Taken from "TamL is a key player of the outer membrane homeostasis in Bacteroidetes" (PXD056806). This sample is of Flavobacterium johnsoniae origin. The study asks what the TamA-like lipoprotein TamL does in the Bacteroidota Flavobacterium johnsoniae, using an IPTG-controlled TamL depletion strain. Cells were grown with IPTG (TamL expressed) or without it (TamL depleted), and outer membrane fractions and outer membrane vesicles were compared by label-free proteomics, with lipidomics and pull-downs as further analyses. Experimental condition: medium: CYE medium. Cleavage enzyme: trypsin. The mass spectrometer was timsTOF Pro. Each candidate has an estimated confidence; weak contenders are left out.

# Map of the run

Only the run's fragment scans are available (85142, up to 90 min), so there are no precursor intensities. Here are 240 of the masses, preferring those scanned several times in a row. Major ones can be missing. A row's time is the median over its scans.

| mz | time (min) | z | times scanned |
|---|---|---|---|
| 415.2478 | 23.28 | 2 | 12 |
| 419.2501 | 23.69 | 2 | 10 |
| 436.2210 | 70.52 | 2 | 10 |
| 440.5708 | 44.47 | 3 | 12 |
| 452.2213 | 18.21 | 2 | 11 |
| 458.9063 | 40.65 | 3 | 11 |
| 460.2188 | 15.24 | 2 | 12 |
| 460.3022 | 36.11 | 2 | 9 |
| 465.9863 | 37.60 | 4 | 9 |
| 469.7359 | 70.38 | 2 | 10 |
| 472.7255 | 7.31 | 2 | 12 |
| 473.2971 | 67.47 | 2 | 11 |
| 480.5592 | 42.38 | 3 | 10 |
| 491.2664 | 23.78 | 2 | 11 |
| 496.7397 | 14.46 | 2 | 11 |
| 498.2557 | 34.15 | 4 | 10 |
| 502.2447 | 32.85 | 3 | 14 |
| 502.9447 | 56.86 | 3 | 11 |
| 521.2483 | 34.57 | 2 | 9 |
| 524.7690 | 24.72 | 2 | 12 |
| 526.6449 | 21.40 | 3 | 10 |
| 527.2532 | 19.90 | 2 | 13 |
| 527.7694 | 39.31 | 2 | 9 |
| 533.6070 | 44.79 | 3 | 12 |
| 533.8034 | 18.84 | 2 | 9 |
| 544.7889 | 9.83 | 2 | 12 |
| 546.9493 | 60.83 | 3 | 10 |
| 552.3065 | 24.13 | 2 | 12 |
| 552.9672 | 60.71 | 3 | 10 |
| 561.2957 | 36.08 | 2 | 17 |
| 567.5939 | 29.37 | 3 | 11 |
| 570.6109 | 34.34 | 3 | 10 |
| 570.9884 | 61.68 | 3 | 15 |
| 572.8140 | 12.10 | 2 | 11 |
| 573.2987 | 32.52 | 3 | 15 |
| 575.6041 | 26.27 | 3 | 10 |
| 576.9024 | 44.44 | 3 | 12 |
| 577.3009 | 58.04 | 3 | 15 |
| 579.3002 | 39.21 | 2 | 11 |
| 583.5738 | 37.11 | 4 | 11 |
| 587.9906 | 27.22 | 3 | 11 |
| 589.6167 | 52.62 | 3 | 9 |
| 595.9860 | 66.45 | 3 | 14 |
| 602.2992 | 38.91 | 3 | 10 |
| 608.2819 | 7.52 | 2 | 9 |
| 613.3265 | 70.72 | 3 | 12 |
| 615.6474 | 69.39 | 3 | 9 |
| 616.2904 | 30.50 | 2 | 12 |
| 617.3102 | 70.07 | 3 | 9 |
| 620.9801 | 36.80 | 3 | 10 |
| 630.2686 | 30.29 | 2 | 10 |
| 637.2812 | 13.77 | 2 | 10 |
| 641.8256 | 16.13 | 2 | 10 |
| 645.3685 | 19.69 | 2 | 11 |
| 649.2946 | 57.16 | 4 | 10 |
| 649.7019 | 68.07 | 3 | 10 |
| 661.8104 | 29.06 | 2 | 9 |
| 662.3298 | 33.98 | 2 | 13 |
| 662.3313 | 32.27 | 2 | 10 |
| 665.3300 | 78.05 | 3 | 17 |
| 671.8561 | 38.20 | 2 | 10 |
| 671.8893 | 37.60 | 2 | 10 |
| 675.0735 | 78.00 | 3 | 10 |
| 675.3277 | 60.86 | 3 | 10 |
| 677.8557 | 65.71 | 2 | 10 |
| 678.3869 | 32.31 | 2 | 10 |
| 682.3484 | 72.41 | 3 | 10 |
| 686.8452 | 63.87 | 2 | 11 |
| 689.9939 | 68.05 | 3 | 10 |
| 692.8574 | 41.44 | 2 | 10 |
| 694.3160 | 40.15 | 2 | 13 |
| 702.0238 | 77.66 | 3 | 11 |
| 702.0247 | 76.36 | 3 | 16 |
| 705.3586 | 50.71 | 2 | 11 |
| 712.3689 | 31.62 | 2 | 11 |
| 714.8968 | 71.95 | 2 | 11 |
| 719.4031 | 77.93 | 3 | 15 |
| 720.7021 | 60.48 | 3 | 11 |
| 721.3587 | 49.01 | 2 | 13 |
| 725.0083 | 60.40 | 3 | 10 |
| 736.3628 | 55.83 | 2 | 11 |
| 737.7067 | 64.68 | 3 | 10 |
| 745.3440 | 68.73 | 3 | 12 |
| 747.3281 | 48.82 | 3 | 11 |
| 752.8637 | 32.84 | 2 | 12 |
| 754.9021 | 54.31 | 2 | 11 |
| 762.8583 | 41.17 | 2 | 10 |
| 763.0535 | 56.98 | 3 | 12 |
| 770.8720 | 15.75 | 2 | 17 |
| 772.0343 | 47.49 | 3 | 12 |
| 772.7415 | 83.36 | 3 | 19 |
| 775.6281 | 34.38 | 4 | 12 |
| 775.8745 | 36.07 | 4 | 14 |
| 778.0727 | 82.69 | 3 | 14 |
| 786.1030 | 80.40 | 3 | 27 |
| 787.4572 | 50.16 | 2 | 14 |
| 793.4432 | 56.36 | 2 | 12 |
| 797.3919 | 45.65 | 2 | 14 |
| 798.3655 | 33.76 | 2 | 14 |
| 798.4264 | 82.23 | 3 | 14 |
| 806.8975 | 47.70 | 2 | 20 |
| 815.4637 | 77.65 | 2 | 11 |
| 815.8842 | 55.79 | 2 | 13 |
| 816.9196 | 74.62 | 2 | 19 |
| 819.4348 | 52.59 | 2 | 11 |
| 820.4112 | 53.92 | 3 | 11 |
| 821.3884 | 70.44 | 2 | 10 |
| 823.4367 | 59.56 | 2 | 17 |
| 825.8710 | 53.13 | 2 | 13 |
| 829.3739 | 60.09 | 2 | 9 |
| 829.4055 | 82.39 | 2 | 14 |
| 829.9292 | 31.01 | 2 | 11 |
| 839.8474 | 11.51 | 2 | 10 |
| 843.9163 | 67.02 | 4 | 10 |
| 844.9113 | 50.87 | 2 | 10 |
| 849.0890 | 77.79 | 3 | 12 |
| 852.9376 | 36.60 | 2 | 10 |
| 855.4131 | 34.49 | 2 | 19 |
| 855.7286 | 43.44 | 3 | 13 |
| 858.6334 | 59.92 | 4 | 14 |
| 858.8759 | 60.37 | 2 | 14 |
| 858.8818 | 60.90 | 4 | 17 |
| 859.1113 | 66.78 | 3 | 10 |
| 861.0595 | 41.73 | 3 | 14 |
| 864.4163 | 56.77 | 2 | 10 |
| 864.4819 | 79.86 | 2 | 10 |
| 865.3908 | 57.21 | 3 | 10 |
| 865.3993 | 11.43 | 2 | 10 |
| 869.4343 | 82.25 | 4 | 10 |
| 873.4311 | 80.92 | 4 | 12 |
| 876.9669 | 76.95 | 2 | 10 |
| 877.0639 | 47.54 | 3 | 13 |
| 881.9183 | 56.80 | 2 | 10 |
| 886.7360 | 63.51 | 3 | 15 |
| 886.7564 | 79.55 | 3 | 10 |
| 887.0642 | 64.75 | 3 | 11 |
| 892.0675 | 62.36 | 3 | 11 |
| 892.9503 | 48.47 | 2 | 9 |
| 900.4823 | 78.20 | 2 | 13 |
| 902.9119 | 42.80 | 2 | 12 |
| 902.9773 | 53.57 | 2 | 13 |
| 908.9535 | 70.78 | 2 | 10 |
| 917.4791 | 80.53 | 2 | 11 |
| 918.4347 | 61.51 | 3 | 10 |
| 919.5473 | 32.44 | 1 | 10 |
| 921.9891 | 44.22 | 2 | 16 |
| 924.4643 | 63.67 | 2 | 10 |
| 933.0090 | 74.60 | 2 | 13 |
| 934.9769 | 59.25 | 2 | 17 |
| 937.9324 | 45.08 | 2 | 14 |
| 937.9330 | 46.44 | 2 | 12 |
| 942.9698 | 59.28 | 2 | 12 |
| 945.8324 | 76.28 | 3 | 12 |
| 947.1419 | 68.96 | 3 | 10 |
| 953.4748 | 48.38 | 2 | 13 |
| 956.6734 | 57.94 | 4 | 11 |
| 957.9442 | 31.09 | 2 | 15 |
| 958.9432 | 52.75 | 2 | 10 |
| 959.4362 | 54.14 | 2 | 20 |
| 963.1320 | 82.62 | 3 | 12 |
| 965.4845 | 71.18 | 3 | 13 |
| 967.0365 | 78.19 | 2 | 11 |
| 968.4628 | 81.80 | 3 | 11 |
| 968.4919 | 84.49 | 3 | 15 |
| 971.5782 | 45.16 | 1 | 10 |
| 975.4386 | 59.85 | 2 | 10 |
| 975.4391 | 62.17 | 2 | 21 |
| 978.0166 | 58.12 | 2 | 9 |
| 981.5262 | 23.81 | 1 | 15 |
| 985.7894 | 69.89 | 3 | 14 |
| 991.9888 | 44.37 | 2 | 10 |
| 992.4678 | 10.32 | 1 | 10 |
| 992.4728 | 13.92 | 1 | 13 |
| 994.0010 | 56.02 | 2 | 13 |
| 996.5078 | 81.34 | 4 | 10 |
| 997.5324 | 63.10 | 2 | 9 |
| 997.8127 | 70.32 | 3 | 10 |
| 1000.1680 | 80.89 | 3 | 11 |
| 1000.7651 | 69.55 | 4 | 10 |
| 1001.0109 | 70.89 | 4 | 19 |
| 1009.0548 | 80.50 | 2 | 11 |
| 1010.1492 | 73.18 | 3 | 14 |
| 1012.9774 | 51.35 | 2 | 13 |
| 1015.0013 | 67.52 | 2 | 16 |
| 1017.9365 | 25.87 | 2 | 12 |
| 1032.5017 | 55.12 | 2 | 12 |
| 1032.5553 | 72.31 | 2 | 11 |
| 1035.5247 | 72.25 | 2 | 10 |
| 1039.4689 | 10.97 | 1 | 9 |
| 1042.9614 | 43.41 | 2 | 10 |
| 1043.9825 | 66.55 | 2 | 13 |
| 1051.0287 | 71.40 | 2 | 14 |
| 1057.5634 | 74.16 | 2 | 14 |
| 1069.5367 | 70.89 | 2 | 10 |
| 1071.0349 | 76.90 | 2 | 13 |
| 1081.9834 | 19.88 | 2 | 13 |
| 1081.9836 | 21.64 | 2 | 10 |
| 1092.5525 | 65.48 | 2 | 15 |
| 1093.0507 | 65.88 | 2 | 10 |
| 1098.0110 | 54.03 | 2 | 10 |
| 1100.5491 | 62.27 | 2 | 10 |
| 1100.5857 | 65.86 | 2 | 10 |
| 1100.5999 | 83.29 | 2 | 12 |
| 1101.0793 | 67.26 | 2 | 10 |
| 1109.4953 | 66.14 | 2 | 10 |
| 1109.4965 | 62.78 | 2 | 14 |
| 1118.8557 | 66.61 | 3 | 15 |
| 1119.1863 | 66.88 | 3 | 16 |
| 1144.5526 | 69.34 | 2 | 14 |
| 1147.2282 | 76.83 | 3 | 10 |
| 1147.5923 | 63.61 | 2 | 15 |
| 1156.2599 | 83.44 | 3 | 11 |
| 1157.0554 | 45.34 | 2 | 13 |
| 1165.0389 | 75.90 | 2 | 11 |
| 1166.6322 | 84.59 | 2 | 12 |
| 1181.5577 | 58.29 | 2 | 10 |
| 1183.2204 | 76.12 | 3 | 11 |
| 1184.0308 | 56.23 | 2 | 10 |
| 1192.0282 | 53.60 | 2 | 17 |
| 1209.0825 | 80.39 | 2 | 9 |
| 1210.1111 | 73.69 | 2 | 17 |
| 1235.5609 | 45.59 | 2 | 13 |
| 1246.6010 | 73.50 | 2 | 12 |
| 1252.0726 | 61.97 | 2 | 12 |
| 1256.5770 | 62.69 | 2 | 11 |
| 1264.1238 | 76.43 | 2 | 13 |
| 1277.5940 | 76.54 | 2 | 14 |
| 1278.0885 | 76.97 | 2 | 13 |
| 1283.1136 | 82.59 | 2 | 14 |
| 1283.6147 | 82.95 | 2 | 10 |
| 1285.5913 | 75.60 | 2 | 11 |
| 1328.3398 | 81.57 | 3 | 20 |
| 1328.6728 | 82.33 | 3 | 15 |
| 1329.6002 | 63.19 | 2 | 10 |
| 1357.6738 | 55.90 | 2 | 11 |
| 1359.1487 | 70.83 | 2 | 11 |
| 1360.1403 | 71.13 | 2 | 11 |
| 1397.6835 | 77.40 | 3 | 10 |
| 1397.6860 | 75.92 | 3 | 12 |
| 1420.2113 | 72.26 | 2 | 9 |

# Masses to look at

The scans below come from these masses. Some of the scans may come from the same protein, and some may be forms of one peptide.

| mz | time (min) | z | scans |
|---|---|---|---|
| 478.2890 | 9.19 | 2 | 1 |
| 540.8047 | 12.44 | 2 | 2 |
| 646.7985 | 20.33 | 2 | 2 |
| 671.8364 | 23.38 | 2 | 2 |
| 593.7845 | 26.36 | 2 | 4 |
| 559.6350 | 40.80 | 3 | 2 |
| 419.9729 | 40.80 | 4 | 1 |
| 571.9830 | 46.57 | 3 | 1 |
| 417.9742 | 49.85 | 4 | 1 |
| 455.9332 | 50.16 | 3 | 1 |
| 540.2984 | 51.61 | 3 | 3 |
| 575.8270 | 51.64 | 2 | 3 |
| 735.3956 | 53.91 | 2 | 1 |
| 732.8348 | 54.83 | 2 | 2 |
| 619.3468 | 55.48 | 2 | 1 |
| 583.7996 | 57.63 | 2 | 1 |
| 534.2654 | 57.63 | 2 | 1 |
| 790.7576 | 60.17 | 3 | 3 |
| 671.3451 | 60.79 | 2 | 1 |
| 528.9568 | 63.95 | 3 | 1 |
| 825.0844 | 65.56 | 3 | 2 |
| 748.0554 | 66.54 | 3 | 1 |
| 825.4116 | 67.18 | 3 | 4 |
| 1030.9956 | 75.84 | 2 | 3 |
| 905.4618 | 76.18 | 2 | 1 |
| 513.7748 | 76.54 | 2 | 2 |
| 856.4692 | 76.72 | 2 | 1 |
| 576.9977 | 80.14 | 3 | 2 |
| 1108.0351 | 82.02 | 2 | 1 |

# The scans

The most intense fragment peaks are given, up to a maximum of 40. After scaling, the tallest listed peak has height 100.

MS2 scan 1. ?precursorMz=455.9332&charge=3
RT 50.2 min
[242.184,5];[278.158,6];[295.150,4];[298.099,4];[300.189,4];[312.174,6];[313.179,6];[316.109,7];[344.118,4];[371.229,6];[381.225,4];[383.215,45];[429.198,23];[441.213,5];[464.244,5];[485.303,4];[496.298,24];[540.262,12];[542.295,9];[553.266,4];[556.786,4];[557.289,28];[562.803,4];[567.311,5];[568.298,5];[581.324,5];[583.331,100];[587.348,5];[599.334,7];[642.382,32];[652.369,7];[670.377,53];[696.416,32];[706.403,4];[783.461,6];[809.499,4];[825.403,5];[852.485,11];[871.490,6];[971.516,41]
Suggested sequence: KLEADLISIAHR
Confidence: very high
Annotated peaks:
mz,ion
312.17,y2 +HR
383.22,y3 +A
496.30,y4 +I
583.33,y5 +S
696.42,y6 +I
809.50,y7 +L
562.80,y10++ +EAD
242.18,b2 +KL
371.23,b3 +E
557.29,b5 +AD
670.38,b6 +L
783.46,b7 +I
295.15,y2-NH3
540.26,b5-NH3
652.37,b6-H2O
852.49,b8-H2O
642.38,a6
429.20,int. LEAD

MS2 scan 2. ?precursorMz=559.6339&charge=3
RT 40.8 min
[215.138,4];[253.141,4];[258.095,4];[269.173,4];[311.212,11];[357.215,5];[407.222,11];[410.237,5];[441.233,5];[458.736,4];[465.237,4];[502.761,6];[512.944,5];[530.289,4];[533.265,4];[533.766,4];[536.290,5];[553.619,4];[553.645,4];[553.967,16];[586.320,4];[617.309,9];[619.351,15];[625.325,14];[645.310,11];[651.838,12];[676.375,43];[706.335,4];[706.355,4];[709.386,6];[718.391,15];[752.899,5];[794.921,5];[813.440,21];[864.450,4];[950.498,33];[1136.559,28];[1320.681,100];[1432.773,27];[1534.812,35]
Suggested sequence: AATIALADHHGPAYLR
Confidence: low
Alternative assignments: AATLALADHHGPAYLR, low
These differ only by I and L, which have the same mass.
Annotated peaks, taking the likeliest candidate:
mz,ion
619.35,y5
676.38,y6 +G
813.44,y7 +H
407.22,y7++
950.50,y8 +H
533.27,y9++ +D
1136.56,y10 +A
625.33,y11++ +L
1320.68,y12 +A
1534.81,y14 +TI
357.22,b4
864.45,b9
253.14,y4-NH3++
651.84,y12-H2O++
794.92,y15-NH3++
410.24,b5-H2O
709.39,b8-H2O
215.14,int. TI
533.77,y9++ isotope

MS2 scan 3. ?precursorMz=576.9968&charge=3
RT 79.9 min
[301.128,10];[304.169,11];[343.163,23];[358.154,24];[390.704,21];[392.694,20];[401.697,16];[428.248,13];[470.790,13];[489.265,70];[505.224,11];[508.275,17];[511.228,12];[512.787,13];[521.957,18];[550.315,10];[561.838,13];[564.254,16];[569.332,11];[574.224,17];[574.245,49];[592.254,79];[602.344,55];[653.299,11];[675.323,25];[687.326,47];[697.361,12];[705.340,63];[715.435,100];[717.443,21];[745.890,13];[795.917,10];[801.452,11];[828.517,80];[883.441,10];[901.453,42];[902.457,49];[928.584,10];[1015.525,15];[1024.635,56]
Suggested sequence: HYGFSLPVILIDGGLK
Confidence: very high
Annotated peaks:
mz,ion
489.27,y5
602.34,y6 +I
715.44,y7 +L
828.52,y8 +I
1024.64,y10 +PV
301.13,b2 +HY
358.15,b3 +G
505.22,b4 +F
592.25,b5 +S
705.34,b6 +L
401.70,b7++ +P
901.45,b8 +V
574.25,b5-H2O
687.33,b6-H2O
392.69,b7-H2O++
883.44,b8-H2O
564.25,a5
343.16,int. IDGG

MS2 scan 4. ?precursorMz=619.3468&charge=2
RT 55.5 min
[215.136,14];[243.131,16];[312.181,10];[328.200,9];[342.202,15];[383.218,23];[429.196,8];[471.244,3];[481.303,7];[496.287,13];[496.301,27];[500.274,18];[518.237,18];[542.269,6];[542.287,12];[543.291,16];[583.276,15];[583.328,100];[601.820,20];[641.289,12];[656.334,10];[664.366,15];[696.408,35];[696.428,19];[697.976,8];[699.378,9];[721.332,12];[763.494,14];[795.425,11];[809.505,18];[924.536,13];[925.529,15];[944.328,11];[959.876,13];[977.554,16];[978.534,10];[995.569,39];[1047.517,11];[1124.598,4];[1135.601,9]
Relative to scan 1, the neutral mass is about 128.10 Da lighter. The peaks in common include scan 1's y2, y3, y4, y5, y6 and y7. Shifted by that mass: that scan's b3 to 243.13 (b2 here), b5 to 429.20 (b4 here), b6 to 542.29 (b5 here).
Suggested sequence: LEADLISIAHR
Confidence: very high
Annotated peaks:
mz,ion
312.18,y2 +HR
383.22,y3 +A
496.30,y4 +I
583.33,y5 +S
696.41,y6 +I
809.51,y7 +L
924.54,y8 +D
995.57,y9 +A
1124.60,y10 +E
243.13,b2 +LE
429.20,b4 +AD
542.29,b5 +L
977.55,y9-H2O
978.53,y9-NH3
215.14,a2
342.20,int. DLI

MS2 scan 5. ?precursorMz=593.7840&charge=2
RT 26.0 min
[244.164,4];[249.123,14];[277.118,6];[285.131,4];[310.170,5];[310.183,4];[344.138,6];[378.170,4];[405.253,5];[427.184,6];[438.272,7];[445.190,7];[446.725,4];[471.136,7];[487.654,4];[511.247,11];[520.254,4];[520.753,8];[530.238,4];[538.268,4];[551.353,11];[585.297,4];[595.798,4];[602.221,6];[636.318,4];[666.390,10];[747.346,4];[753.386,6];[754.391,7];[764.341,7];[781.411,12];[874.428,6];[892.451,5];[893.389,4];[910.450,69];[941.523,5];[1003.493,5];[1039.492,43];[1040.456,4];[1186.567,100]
Suggested sequence: FEEDDLKYK
Confidence: very high
Annotated peaks:
mz,ion
438.27,y3 +KYK
551.35,y4 +L
666.39,y5 +D
781.41,y6 +D
910.45,y7 +E
1039.49,y8 +E
520.25,y8++
277.12,b2 +FE
1040.46,b8
892.45,y7-H2O
446.73,y7-H2O++
511.25,y8-H2O++
249.12,a2
378.17,a3
1186.57,prec

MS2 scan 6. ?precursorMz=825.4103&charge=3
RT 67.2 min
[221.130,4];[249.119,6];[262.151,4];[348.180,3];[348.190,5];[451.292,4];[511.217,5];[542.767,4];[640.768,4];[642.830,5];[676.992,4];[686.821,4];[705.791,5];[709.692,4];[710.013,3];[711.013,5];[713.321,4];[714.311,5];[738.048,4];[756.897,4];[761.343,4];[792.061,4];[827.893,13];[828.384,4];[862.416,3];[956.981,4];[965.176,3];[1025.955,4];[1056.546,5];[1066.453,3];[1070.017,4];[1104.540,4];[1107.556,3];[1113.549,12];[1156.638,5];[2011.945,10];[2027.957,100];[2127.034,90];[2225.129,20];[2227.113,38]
Suggested sequence: TFVVN[Deamidated]GDQTNLEVNSIHLTESR
Confidence: moderate
Alternative assignments: TFVVNGDQTN[Deamidated]LEVNSIHLTESR, very low
Positional isomers that this scan does not fully resolve.
Annotated peaks, taking the likeliest candidate:
mz,ion
262.15,y2 +SR
1056.55,y9
642.83,y11++ +EV
956.98,y17++
2027.96,y18 +N[Deamidated]
2127.03,y19 +V
1113.55,y20++ +V
249.12,b2 +TF
348.19,b3 +V
1104.54,y20-H2O++
221.13,a2

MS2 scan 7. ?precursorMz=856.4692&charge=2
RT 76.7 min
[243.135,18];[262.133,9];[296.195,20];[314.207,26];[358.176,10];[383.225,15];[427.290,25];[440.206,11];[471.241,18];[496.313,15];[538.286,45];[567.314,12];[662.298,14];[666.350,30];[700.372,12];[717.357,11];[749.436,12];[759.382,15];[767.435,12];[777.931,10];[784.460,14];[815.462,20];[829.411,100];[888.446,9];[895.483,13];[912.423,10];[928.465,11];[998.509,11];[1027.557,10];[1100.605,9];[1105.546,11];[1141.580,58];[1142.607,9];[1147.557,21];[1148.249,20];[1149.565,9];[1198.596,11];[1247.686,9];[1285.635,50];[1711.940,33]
Suggested sequence: ISLISGNVVYQYLDK
Confidence: very high
Annotated peaks:
mz,ion
538.29,y4
666.35,y5 +Q
829.41,y6 +Y
928.47,y7 +V
1027.56,y8 +V
1141.58,y9 +N
1198.60,y10 +G
1285.64,y11 +S
314.21,b3 +ISL
427.29,b4 +I
784.46,b8
296.20,b3-H2O
496.31,b5-H2O
767.44,b8-NH3

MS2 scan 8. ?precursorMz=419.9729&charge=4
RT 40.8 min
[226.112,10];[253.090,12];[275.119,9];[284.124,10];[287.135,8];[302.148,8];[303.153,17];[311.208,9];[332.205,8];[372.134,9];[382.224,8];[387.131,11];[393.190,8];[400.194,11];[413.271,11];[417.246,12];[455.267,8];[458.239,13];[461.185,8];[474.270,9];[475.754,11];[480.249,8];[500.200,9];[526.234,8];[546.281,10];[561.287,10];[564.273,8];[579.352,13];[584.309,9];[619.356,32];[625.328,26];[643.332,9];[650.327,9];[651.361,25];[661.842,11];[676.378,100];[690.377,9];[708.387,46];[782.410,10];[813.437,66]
Suggested sequence: AATIALADHHGPAYLR
Confidence: low
Alternative assignments: AATLALADHHGPAYLR, low
These differ only by I and L, which have the same mass.
Annotated peaks, taking the likeliest candidate:
mz,ion
619.36,y5
676.38,y6 +G
813.44,y7 +H
475.75,y8++ +H
625.33,y11++ +LAD
708.39,y13-H2O++

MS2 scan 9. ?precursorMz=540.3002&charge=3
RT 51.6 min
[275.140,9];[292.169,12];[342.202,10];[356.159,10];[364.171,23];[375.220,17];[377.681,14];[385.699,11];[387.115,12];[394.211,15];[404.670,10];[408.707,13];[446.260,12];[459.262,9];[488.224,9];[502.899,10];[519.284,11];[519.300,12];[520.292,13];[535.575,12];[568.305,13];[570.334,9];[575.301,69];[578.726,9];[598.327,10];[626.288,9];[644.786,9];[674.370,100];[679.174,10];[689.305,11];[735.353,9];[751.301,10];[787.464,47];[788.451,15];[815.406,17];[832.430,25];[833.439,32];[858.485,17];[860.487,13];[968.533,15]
Suggested sequence: YKLNNQAIVEAVEK
Confidence: very high
Annotated peaks:
mz,ion
375.22,y3 +VEK
446.26,y4 +A
575.30,y5 +E
674.37,y6 +V
787.46,y7 +I
858.49,y8 +A
292.17,b2 +YK
519.30,b4 +LN
832.43,b7 +NQA
968.53,y9-H2O
275.14,b2-NH3
815.41,b7-NH3
342.20,int. IVE

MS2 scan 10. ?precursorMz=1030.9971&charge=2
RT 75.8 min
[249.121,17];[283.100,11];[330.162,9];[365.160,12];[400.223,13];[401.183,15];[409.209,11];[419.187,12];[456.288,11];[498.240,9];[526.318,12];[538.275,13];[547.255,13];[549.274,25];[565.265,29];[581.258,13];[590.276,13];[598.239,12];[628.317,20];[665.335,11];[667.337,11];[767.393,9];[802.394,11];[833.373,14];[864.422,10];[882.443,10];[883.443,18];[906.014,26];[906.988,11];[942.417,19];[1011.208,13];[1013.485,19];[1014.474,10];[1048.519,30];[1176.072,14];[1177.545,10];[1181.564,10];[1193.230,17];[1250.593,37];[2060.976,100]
Suggested sequence: TTSQFVFAMGLNNTMVDGK
Confidence: high
Annotated peaks:
mz,ion
549.27,y5
1048.52,y10
590.28,y11++ +M
1250.59,y12 +A
565.27,b5
882.44,b8 +VFA
1013.49,b9 +M
400.22,y4-H2O
547.26,b5-H2O
864.42,b8-H2O

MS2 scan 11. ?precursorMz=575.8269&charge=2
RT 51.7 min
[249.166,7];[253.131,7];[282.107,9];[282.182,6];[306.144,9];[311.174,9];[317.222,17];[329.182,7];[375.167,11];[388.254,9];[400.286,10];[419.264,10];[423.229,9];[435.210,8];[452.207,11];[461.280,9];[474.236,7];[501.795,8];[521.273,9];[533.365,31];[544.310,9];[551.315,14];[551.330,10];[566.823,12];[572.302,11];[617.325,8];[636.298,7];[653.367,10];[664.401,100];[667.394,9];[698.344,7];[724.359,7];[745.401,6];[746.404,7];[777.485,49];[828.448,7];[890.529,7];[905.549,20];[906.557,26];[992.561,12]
Suggested sequence: GTSQILYAVAK
Confidence: very high
Annotated peaks:
mz,ion
317.22,y3 +VAK
388.25,y4 +A
551.32,y5 +Y
664.40,y6 +L
777.49,y7 +I
905.55,y8 +Q
992.56,y9 +S
745.40,b7-H2O
566.82,prec-H2O++
329.18,int. SQI

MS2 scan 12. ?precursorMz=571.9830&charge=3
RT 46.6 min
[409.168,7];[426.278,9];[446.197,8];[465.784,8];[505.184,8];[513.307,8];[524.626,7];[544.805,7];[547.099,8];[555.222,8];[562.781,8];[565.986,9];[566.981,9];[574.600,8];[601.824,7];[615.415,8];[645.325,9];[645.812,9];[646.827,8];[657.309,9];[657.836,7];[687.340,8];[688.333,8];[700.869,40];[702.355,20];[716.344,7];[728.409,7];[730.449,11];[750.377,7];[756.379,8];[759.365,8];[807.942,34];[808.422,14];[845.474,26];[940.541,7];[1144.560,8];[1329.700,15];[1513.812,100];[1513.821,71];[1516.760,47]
Suggested sequence: VTLAQNELN[Deamidated]DLVQKK
Confidence: very high
Annotated peaks:
mz,ion
615.42,y5
730.45,y6 +D
845.47,y7 +N[Deamidated]
1329.70,y11
700.87,y12++ +A
1513.82,y13 +L
807.94,y14++ +T
513.31,b5
756.38,b7 +NE
940.54,y8-H2O
565.99,prec-H2O+++

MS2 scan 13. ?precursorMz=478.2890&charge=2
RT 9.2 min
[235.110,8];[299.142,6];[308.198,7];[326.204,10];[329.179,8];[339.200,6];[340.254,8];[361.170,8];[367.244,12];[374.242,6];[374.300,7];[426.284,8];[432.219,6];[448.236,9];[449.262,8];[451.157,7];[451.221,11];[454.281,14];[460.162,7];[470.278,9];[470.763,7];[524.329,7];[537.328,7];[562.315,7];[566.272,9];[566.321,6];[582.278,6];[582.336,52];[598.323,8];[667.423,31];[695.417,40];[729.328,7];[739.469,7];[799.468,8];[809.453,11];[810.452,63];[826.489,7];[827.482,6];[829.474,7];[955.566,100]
Suggested sequence: RPISQLNK
Confidence: very high
Annotated peaks:
mz,ion
374.24,y3 +LNK
799.47,y7
367.24,b3 +RPI
454.28,b4 +S
582.34,b5 +Q
695.42,b6 +L
809.45,b7 +N
426.28,a4
667.42,a6
955.57,prec
329.18,int. ISQ

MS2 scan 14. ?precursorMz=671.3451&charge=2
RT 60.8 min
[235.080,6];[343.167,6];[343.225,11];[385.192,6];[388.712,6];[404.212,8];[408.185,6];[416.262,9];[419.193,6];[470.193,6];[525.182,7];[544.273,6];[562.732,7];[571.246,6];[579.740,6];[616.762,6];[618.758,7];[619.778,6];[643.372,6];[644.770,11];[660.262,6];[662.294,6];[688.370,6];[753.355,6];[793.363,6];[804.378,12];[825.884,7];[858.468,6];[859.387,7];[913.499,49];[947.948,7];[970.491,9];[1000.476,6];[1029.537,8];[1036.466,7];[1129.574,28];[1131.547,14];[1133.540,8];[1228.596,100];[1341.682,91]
Suggested sequence: IPYFNYSNPVK
Confidence: low
Annotated peaks:
mz,ion
1131.55,y9
1228.60,y10 +P
804.38,y7-NH3
1341.68,prec

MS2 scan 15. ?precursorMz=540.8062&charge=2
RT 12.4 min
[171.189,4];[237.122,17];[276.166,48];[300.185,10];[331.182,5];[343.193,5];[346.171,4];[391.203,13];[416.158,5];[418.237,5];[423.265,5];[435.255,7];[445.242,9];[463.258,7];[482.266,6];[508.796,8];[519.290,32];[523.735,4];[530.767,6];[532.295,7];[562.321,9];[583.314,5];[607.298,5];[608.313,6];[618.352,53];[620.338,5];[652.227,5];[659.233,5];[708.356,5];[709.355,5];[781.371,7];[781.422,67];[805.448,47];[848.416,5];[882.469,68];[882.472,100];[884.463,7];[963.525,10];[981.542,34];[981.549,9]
Suggested sequence: VVTYVKDTR
Confidence: very high
Annotated peaks:
mz,ion
276.17,y2 +TR
519.29,y4 +KD
618.35,y5 +V
781.42,y6 +Y
882.47,y7 +T
981.54,y8 +V
463.26,b4
562.32,b5 +V
805.45,b7 +KD
963.53,y8-H2O
482.27,y8-H2O++
445.24,b4-H2O
532.30,prec-NH3++

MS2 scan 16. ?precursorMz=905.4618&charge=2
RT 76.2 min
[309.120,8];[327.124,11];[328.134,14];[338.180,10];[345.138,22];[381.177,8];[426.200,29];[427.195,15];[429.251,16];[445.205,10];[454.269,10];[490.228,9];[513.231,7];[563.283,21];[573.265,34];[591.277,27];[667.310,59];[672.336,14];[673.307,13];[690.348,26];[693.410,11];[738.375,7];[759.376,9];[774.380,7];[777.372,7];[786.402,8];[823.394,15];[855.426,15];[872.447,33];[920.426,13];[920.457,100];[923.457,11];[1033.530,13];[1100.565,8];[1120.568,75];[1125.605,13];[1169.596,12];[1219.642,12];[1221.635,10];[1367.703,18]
Suggested sequence: ENTVFVSLPGVPYEMK
Confidence: high
Annotated peaks:
mz,ion
667.31,y5
823.39,y7 +GV
920.46,y8 +P
1033.53,y9 +L
1120.57,y10 +S
1219.64,y11 +V
345.14,b3 +ENT
591.28,b5 +VF
690.35,b6 +V
777.37,b7 +S
327.12,b3-H2O
426.20,b4-H2O
573.27,b5-H2O
672.34,b6-H2O
673.31,b6-NH3
759.38,b7-H2O
872.45,b8-H2O
1125.61,b11-H2O
563.28,a5

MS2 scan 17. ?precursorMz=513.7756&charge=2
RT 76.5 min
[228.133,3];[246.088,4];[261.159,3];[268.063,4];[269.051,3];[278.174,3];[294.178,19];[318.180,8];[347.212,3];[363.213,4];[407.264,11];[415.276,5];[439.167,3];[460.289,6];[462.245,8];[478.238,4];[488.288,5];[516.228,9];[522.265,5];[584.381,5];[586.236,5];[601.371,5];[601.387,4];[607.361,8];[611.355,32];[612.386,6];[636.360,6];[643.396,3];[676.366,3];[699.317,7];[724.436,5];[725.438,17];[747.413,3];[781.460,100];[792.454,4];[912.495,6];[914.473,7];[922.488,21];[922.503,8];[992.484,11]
Suggested sequence: NMGLGFLFK
Confidence: very high
Annotated peaks:
mz,ion
294.18,y2 +FK
407.26,y3 +L
611.36,y5 +GF
724.44,y6 +L
781.46,y7 +G
912.50,y8 +M
246.09,b2 +NM
228.13,int. GLG
261.16,int. FL
318.18,int. LGF

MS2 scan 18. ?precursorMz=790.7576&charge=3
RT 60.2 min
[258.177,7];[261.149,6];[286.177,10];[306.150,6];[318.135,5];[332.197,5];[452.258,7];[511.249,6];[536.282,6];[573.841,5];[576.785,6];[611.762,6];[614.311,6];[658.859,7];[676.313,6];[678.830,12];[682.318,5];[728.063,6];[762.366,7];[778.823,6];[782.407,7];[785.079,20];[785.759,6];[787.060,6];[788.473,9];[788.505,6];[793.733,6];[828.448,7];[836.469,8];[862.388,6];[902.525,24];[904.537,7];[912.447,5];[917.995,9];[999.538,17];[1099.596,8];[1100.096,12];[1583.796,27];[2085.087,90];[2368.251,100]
Suggested sequence: TAISYYLNKGDEINTAEIVKK
Confidence: high
Annotated peaks:
mz,ion
788.47,y7
902.53,y8 +N
658.86,y12++
836.47,y15++ +LNK
918.00,y16++ +Y
999.54,y17++ +Y
2085.09,y18 +S
1099.60,y19++ +I
286.18,b3 +TAI
258.18,a3
785.08,prec-NH3+++
1100.10,y19++ isotope

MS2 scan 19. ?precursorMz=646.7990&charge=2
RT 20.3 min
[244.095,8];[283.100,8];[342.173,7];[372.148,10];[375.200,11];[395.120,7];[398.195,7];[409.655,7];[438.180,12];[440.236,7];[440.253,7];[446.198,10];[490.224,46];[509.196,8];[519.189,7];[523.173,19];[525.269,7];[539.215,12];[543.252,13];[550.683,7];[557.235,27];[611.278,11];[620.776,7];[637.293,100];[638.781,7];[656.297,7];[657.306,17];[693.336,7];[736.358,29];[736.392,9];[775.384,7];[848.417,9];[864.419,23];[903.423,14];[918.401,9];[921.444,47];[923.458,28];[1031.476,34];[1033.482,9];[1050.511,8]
Suggested sequence: EMGLSREDAER
Confidence: high
Annotated peaks:
mz,ion
375.20,y3 +AER
490.22,y4 +D
775.38,y6 +RE
918.40,b8
657.31,b6-NH3

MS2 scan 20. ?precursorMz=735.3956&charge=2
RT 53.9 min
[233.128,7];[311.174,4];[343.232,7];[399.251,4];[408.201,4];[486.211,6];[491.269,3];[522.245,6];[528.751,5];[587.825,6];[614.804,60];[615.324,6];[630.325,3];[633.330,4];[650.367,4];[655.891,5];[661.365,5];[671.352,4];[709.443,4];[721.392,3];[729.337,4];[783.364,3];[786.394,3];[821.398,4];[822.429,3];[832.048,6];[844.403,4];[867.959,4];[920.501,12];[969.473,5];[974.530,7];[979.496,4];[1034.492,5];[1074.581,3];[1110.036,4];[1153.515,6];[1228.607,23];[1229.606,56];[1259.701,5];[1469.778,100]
Suggested sequence: KIPYFNYSNPVK
Confidence: high
Annotated peaks:
mz,ion
343.23,y3 +PVK
1228.61,y10
614.80,y10++
671.35,y11++ +I
1469.78,prec

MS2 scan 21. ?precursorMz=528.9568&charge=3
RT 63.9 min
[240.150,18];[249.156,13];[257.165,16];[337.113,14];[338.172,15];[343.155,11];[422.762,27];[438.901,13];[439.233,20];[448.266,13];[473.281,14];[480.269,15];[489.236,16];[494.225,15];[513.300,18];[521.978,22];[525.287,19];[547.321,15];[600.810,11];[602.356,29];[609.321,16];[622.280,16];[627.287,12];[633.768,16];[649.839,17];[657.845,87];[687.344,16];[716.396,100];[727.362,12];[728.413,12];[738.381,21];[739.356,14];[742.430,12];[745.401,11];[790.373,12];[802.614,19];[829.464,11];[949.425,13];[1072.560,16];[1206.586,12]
Suggested sequence: VTLAQNELNDLVQK
Confidence: high
Annotated peaks:
mz,ion
602.36,y5
716.40,y6 +N
829.46,y7 +L
1072.56,y9 +NE
600.81,y10++ +Q
513.30,b5
738.38,b7-H2O
739.36,b7-NH3

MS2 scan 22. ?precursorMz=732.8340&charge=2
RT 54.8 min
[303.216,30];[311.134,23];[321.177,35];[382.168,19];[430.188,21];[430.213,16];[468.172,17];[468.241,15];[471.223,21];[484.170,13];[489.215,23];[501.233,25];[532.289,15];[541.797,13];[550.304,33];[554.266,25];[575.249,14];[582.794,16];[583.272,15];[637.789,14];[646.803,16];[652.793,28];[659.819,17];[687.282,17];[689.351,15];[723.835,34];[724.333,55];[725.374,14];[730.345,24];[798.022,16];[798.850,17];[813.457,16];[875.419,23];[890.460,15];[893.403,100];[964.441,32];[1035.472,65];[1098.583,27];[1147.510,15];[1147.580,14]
Suggested sequence: TAEQAAYFDFSSK
Confidence: very high
Annotated peaks:
mz,ion
321.18,y3 +SSK
468.24,y4 +F
583.27,y5 +D
730.35,y6 +F
893.40,y7 +Y
964.44,y8 +A
1035.47,y9 +A
646.80,y11++ +EQ
430.19,b4
501.23,b5 +A
637.79,y11-H2O++
554.27,b6-H2O
723.84,prec-H2O++
724.33,prec-NH3++

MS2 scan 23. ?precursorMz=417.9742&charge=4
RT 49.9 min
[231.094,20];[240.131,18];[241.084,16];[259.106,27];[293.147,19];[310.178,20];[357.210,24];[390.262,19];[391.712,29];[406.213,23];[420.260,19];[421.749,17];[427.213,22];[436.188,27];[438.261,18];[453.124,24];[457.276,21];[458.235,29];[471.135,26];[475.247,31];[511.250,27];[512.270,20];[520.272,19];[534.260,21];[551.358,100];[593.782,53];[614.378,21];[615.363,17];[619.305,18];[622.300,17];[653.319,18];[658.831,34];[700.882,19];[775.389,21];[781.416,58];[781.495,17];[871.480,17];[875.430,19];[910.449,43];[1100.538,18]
Relative to scan 5, this peptide measures about 482.31 Da heavier. Shared peaks include scan 5's y4, y6 and y7.
Suggested sequence: QILKFEEDDLKYK
Confidence: high
Annotated peaks:
mz,ion
310.18,y2 +YK
551.36,y4 +LK
781.42,y6 +DD
910.45,y7 +E
593.78,y9++ +FE
293.15,y2-NH3
420.26,y3-H2O
511.25,y8-H2O++
1100.54,b9-H2O
534.26,int. KFEE

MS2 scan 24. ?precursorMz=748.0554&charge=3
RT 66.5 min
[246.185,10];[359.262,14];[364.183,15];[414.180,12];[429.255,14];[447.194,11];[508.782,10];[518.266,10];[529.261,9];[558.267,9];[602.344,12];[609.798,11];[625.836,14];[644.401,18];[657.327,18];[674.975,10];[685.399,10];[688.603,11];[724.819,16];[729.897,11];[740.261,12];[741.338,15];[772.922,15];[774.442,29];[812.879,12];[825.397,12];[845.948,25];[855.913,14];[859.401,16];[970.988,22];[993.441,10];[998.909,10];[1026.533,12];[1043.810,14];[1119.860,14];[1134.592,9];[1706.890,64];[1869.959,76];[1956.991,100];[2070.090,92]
Suggested sequence: TAISYYLNKGDEINTAEIVK
Confidence: high
Annotated peaks:
mz,ion
246.19,y2 +VK
359.26,y3 +I
774.44,y7
508.78,y9++ +EI
1706.89,y15
1869.96,y16 +Y
1956.99,y17 +S
2070.09,y18 +I
1026.53,y18-H2O++
518.27,b5-H2O

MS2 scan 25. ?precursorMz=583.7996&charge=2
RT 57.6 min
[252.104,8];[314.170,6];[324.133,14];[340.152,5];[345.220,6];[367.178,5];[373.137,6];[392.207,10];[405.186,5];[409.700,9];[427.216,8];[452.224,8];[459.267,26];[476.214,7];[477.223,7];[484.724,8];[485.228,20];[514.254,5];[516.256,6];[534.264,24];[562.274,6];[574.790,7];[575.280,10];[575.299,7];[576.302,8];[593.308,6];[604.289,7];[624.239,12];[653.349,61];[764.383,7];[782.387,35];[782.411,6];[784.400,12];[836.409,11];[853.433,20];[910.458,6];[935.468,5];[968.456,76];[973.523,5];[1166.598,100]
Suggested sequence: VVDAEGHNLGR
Confidence: very high
Annotated peaks:
mz,ion
345.22,y3 +LGR
459.27,y4 +N
653.35,y6 +GH
782.39,y7 +E
853.43,y8 +A
427.22,y8++
968.46,y9 +D
484.72,y9++
534.26,y10++ +V
314.17,b3 +VVD
514.25,b5 +AE
935.47,b9
764.38,y7-H2O
836.41,y8-NH3
476.21,y9-NH3++
574.79,prec-H2O++
575.28,prec-NH3++
1166.60,prec
324.13,int. EGH
373.14,int. DAEG

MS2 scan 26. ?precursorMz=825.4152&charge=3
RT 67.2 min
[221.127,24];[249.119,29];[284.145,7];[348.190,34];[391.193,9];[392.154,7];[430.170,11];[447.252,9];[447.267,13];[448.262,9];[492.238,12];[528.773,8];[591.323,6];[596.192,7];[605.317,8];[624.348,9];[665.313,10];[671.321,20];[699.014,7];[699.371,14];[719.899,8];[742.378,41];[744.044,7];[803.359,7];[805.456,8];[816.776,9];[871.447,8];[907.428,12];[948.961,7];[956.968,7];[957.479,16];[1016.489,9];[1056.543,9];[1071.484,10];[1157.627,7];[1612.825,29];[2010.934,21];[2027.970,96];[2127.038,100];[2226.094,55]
Suggested sequence: TFVVNGDQTNLEVNSIHLTESR picked at isotope +1
Confidence: moderate
Alternative assignments: TFVVN[Deamidated]GDQTNLEVNSIHLTESR, very low
Annotated peaks, taking the likeliest candidate:
mz,ion
391.19,y3 +ESR
492.24,y4 +T
605.32,y5 +L
742.38,y6 +H
1056.54,y9 +NSI
528.77,y9++
699.37,y12++ +LEV
1612.83,y14 +TN
956.97,y17++ +GDQ
249.12,b2 +TF
348.19,b3 +V
221.13,a2

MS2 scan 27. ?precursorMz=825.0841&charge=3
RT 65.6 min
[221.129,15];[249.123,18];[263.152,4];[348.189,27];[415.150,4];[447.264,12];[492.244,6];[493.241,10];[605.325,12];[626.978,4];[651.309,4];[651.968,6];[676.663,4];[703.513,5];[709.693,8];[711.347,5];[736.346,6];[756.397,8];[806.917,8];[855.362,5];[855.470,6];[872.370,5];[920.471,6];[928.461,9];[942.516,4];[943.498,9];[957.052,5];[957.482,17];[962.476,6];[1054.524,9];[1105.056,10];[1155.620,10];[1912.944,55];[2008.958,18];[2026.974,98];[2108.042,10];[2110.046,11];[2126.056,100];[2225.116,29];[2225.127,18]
Suggested sequence: TFVVNGDQTNLEVNSIHLTESR
Confidence: very high
Annotated peaks:
mz,ion
492.24,y4
605.33,y5 +L
855.47,y7 +IH
942.52,y8 +S
1155.62,y10 +VN
756.40,y13++ +NLE
806.92,y14++ +T
928.46,y16++ +DQ
1912.94,y17 +G
2026.97,y18 +N
2126.06,y19 +V
2225.12,y20 +V
249.12,b2 +TF
348.19,b3 +V
447.26,b4 +V
962.48,b9
2008.96,y18-H2O
2108.04,y19-H2O
1054.52,y19-H2O++
221.13,a2

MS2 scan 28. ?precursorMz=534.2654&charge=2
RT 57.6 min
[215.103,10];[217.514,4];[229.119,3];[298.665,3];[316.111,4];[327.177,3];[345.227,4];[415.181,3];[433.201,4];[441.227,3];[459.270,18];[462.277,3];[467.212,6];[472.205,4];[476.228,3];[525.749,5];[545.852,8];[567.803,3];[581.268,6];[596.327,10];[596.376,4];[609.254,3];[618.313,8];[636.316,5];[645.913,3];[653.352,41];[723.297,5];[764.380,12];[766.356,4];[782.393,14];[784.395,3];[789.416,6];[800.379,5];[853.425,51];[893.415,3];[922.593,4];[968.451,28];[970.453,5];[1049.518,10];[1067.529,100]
Compared with scan 25, the neutral mass is about 99.07 Da lighter. The peaks in common include scan 25's y3, y4, y6, y7, y8 and y9. Shifted by that mass: that scan's b3 to 215.10 (b2 here), b5 to 415.18 (b4 here).
Suggested sequence: VDAEGHNLGR
Confidence: very high
Annotated peaks:
mz,ion
345.23,y3 +LGR
459.27,y4 +N
596.33,y5 +H
298.67,y5++
653.35,y6 +G
327.18,y6++
782.39,y7 +E
853.43,y8 +A
968.45,y9 +D
215.10,b2 +VD
415.18,b4 +AE
472.21,b5 +G
609.25,b6 +H
723.30,b7 +N
893.42,b9 +LG
636.32,y6-NH3
764.38,y7-H2O
581.27,a6
525.75,prec-NH3++
1067.53,prec

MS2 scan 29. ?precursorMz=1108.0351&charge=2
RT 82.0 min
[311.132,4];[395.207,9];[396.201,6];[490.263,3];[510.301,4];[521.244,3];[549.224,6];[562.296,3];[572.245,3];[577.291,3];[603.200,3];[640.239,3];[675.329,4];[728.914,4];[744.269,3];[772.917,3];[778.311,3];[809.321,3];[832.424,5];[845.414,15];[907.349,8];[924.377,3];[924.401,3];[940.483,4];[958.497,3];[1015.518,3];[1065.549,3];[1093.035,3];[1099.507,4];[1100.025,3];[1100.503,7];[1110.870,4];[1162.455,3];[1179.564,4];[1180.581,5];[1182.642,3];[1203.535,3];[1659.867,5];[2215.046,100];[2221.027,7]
Suggested sequence: GDYNVNNFIYGLSSYIGYR
Confidence: high
Annotated peaks:
mz,ion
395.21,y3 +GYR
845.41,y7
958.50,y8 +L
1015.52,y9 +G
940.48,y16++
549.22,b5
924.38,b8 +NNF
907.35,b8-NH3
1099.51,prec-NH3++
2215.05,prec

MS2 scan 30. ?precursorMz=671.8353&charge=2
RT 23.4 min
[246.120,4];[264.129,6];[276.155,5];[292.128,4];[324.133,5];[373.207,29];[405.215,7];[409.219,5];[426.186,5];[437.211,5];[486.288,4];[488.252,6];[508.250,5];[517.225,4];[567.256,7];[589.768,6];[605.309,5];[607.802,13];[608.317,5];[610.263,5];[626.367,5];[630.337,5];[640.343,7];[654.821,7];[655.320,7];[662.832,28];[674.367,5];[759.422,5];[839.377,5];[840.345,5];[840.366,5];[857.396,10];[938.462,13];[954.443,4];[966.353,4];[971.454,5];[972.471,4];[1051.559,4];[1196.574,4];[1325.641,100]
Suggested sequence: QYLEHGEIPEK
Confidence: very high
Annotated peaks:
mz,ion
276.16,y2 +EK
373.21,y3 +P
486.29,y4 +I
938.46,y8
1051.56,y9 +L
607.80,y10++ +Y
292.13,b2 +QY
405.22,b3 +L
857.40,b7
1196.57,b10 +IPE
655.32,y6-NH3
517.23,b4-NH3
839.38,b7-H2O
840.35,b7-NH3
589.77,b10-H2O++
662.83,prec-H2O++
324.13,int. EHG

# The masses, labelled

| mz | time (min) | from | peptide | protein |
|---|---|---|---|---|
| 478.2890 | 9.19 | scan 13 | RPISQLNK | Fjoh_4984 |
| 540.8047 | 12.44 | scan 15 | VVTYVKDTR | Hypothetical lipoprotein (A5FF18) |
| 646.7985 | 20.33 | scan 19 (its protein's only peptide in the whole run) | EMGLSREDAER | Uncharacterized protein (A0A1M5VU32) (rests on one peptide) |
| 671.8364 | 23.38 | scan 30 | QYLEHGEIPEK | LETM1-like protein (A0A1M6XAK3) |
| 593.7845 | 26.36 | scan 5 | FEEDDLKYK | Outer membrane protein beta-barrel domain-containing protein (A5FIZ8) |
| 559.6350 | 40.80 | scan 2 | AATIALADHHGPAYLR (I or L uncertain) | Transketolase (A0A1M5KEY9) |
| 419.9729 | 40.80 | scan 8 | AATIALADHHGPAYLR (I or L uncertain) | Transketolase (A0A1M5KEY9) |
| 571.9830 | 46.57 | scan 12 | VTLAQNELN[Deamidated]DLVQKK | Outer membrane protein beta-barrel domain-containing protein (A5FIZ8) |
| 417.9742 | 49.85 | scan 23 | QILKFEEDDLKYK | Outer membrane protein beta-barrel domain-containing protein (A5FIZ8) |
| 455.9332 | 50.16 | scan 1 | KLEADLISIAHR | Uncharacterized protein (A0A1J7BXQ8) |
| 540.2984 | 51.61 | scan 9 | YKLNNQAIVEAVEK | Transketolase (A0A1M5KEY9) |
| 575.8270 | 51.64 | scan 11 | GTSQILYAVAK | Chloride channel protein, CIC family (A0A1M5UKB4) |
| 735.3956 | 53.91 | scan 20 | KIPYFNYSNPVK | LETM1-like protein (A0A1M6XAK3) |
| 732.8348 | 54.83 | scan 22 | TAEQAAYFDFSSK | Candidate alpha glycosidase Glycoside hydrolase family 13 (A5FK36) |
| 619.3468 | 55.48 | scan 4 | LEADLISIAHR | Uncharacterized protein (A0A1J7BXQ8) |
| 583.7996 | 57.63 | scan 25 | VVDAEGHNLGR | rplM |
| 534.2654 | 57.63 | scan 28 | VDAEGHNLGR | rplM |
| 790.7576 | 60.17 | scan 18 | TAISYYLNKGDEINTAEIVKK | ddl |
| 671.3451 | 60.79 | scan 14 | IPYFNYSNPVK (uncertain) | LETM1-like protein (A0A1M6XAK3), if the peptide is right |
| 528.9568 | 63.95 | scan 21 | VTLAQNELNDLVQK | Outer membrane protein beta-barrel domain-containing protein (A5FIZ8) |
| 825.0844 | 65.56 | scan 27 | TFVVNGDQTNLEVNSIHLTESR | Outer membrane protein beta-barrel domain-containing protein (A5FIZ8) |
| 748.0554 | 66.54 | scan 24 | TAISYYLNKGDEINTAEIVK | ddl |
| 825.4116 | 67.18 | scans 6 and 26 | TFVVN[Deamidated]GDQTNLEVNSIHLTESR (site uncertain) | Outer membrane protein beta-barrel domain-containing protein (A5FIZ8) |
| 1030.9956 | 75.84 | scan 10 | TTSQFVFAMGLNNTMVDGK | Outer membrane protein beta-barrel domain-containing protein (A5FIZ8) |
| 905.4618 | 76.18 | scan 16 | ENTVFVSLPGVPYEMK | Fjoh_4984 |
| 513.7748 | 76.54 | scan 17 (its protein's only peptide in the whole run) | NMGLGFLFK | DUF6787 domain-containing protein (A0A1M5P1E3) (rests on one peptide) |
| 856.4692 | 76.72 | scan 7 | ISLISGNVVYQYLDK | ddl |
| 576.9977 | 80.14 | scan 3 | HYGFSLPVILIDGGLK | atpB |
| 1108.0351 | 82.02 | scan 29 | GDYNVNNFIYGLSSYIGYR | Outer membrane protein beta-barrel domain-containing protein (A5FIZ8) |

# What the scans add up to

- Scans 1 and 4: 2 peptides of Uncharacterized protein (BKM63_04285, A0A1J7BXQ8). These scans cover residues 4-15 of its 343 residues.
- Scans 2, 8 and 9: 2 peptides of Transketolase (SAMN05444388_10327, A0A1M5KEY9). These scans cover residues 152-167 and 299-312 of its 317 residues.
- Scans 5, 6, 10, 12, 21, 23, 26, 27 and 29: 7 peptides of Outer membrane protein beta-barrel domain-containing protein (Fjoh_1789, A5FIZ8). These scans cover residues 87-101, 134-152, 203-224, 274-286 and 291-309 of its 342 residues.
- Scans 7, 18 and 24: 3 peptides of D-alanine--D-alanine ligase (ddl, A5FGN3). These scans cover residues 17-31 and 130-150 of its 323 residues.
- Scans 13 and 16: 2 peptides of CinA-like protein (Fjoh_4984, A5F9Y3). These scans cover residues 109-116 and 143-158 of its 417 residues.
- Scans 20 and 30: 2 peptides of LETM1-like protein (SAMN05444388_102318, A0A1M6XAK3). These scans cover residues 158-168 and 289-300 of its 400 residues. Scan 14 may belong here too.
- Scans 25 and 28: 2 peptides of Large ribosomal subunit protein uL13 (rplM, A0A1M5GAA6). These scans cover residues 22-32 of its 151 residues.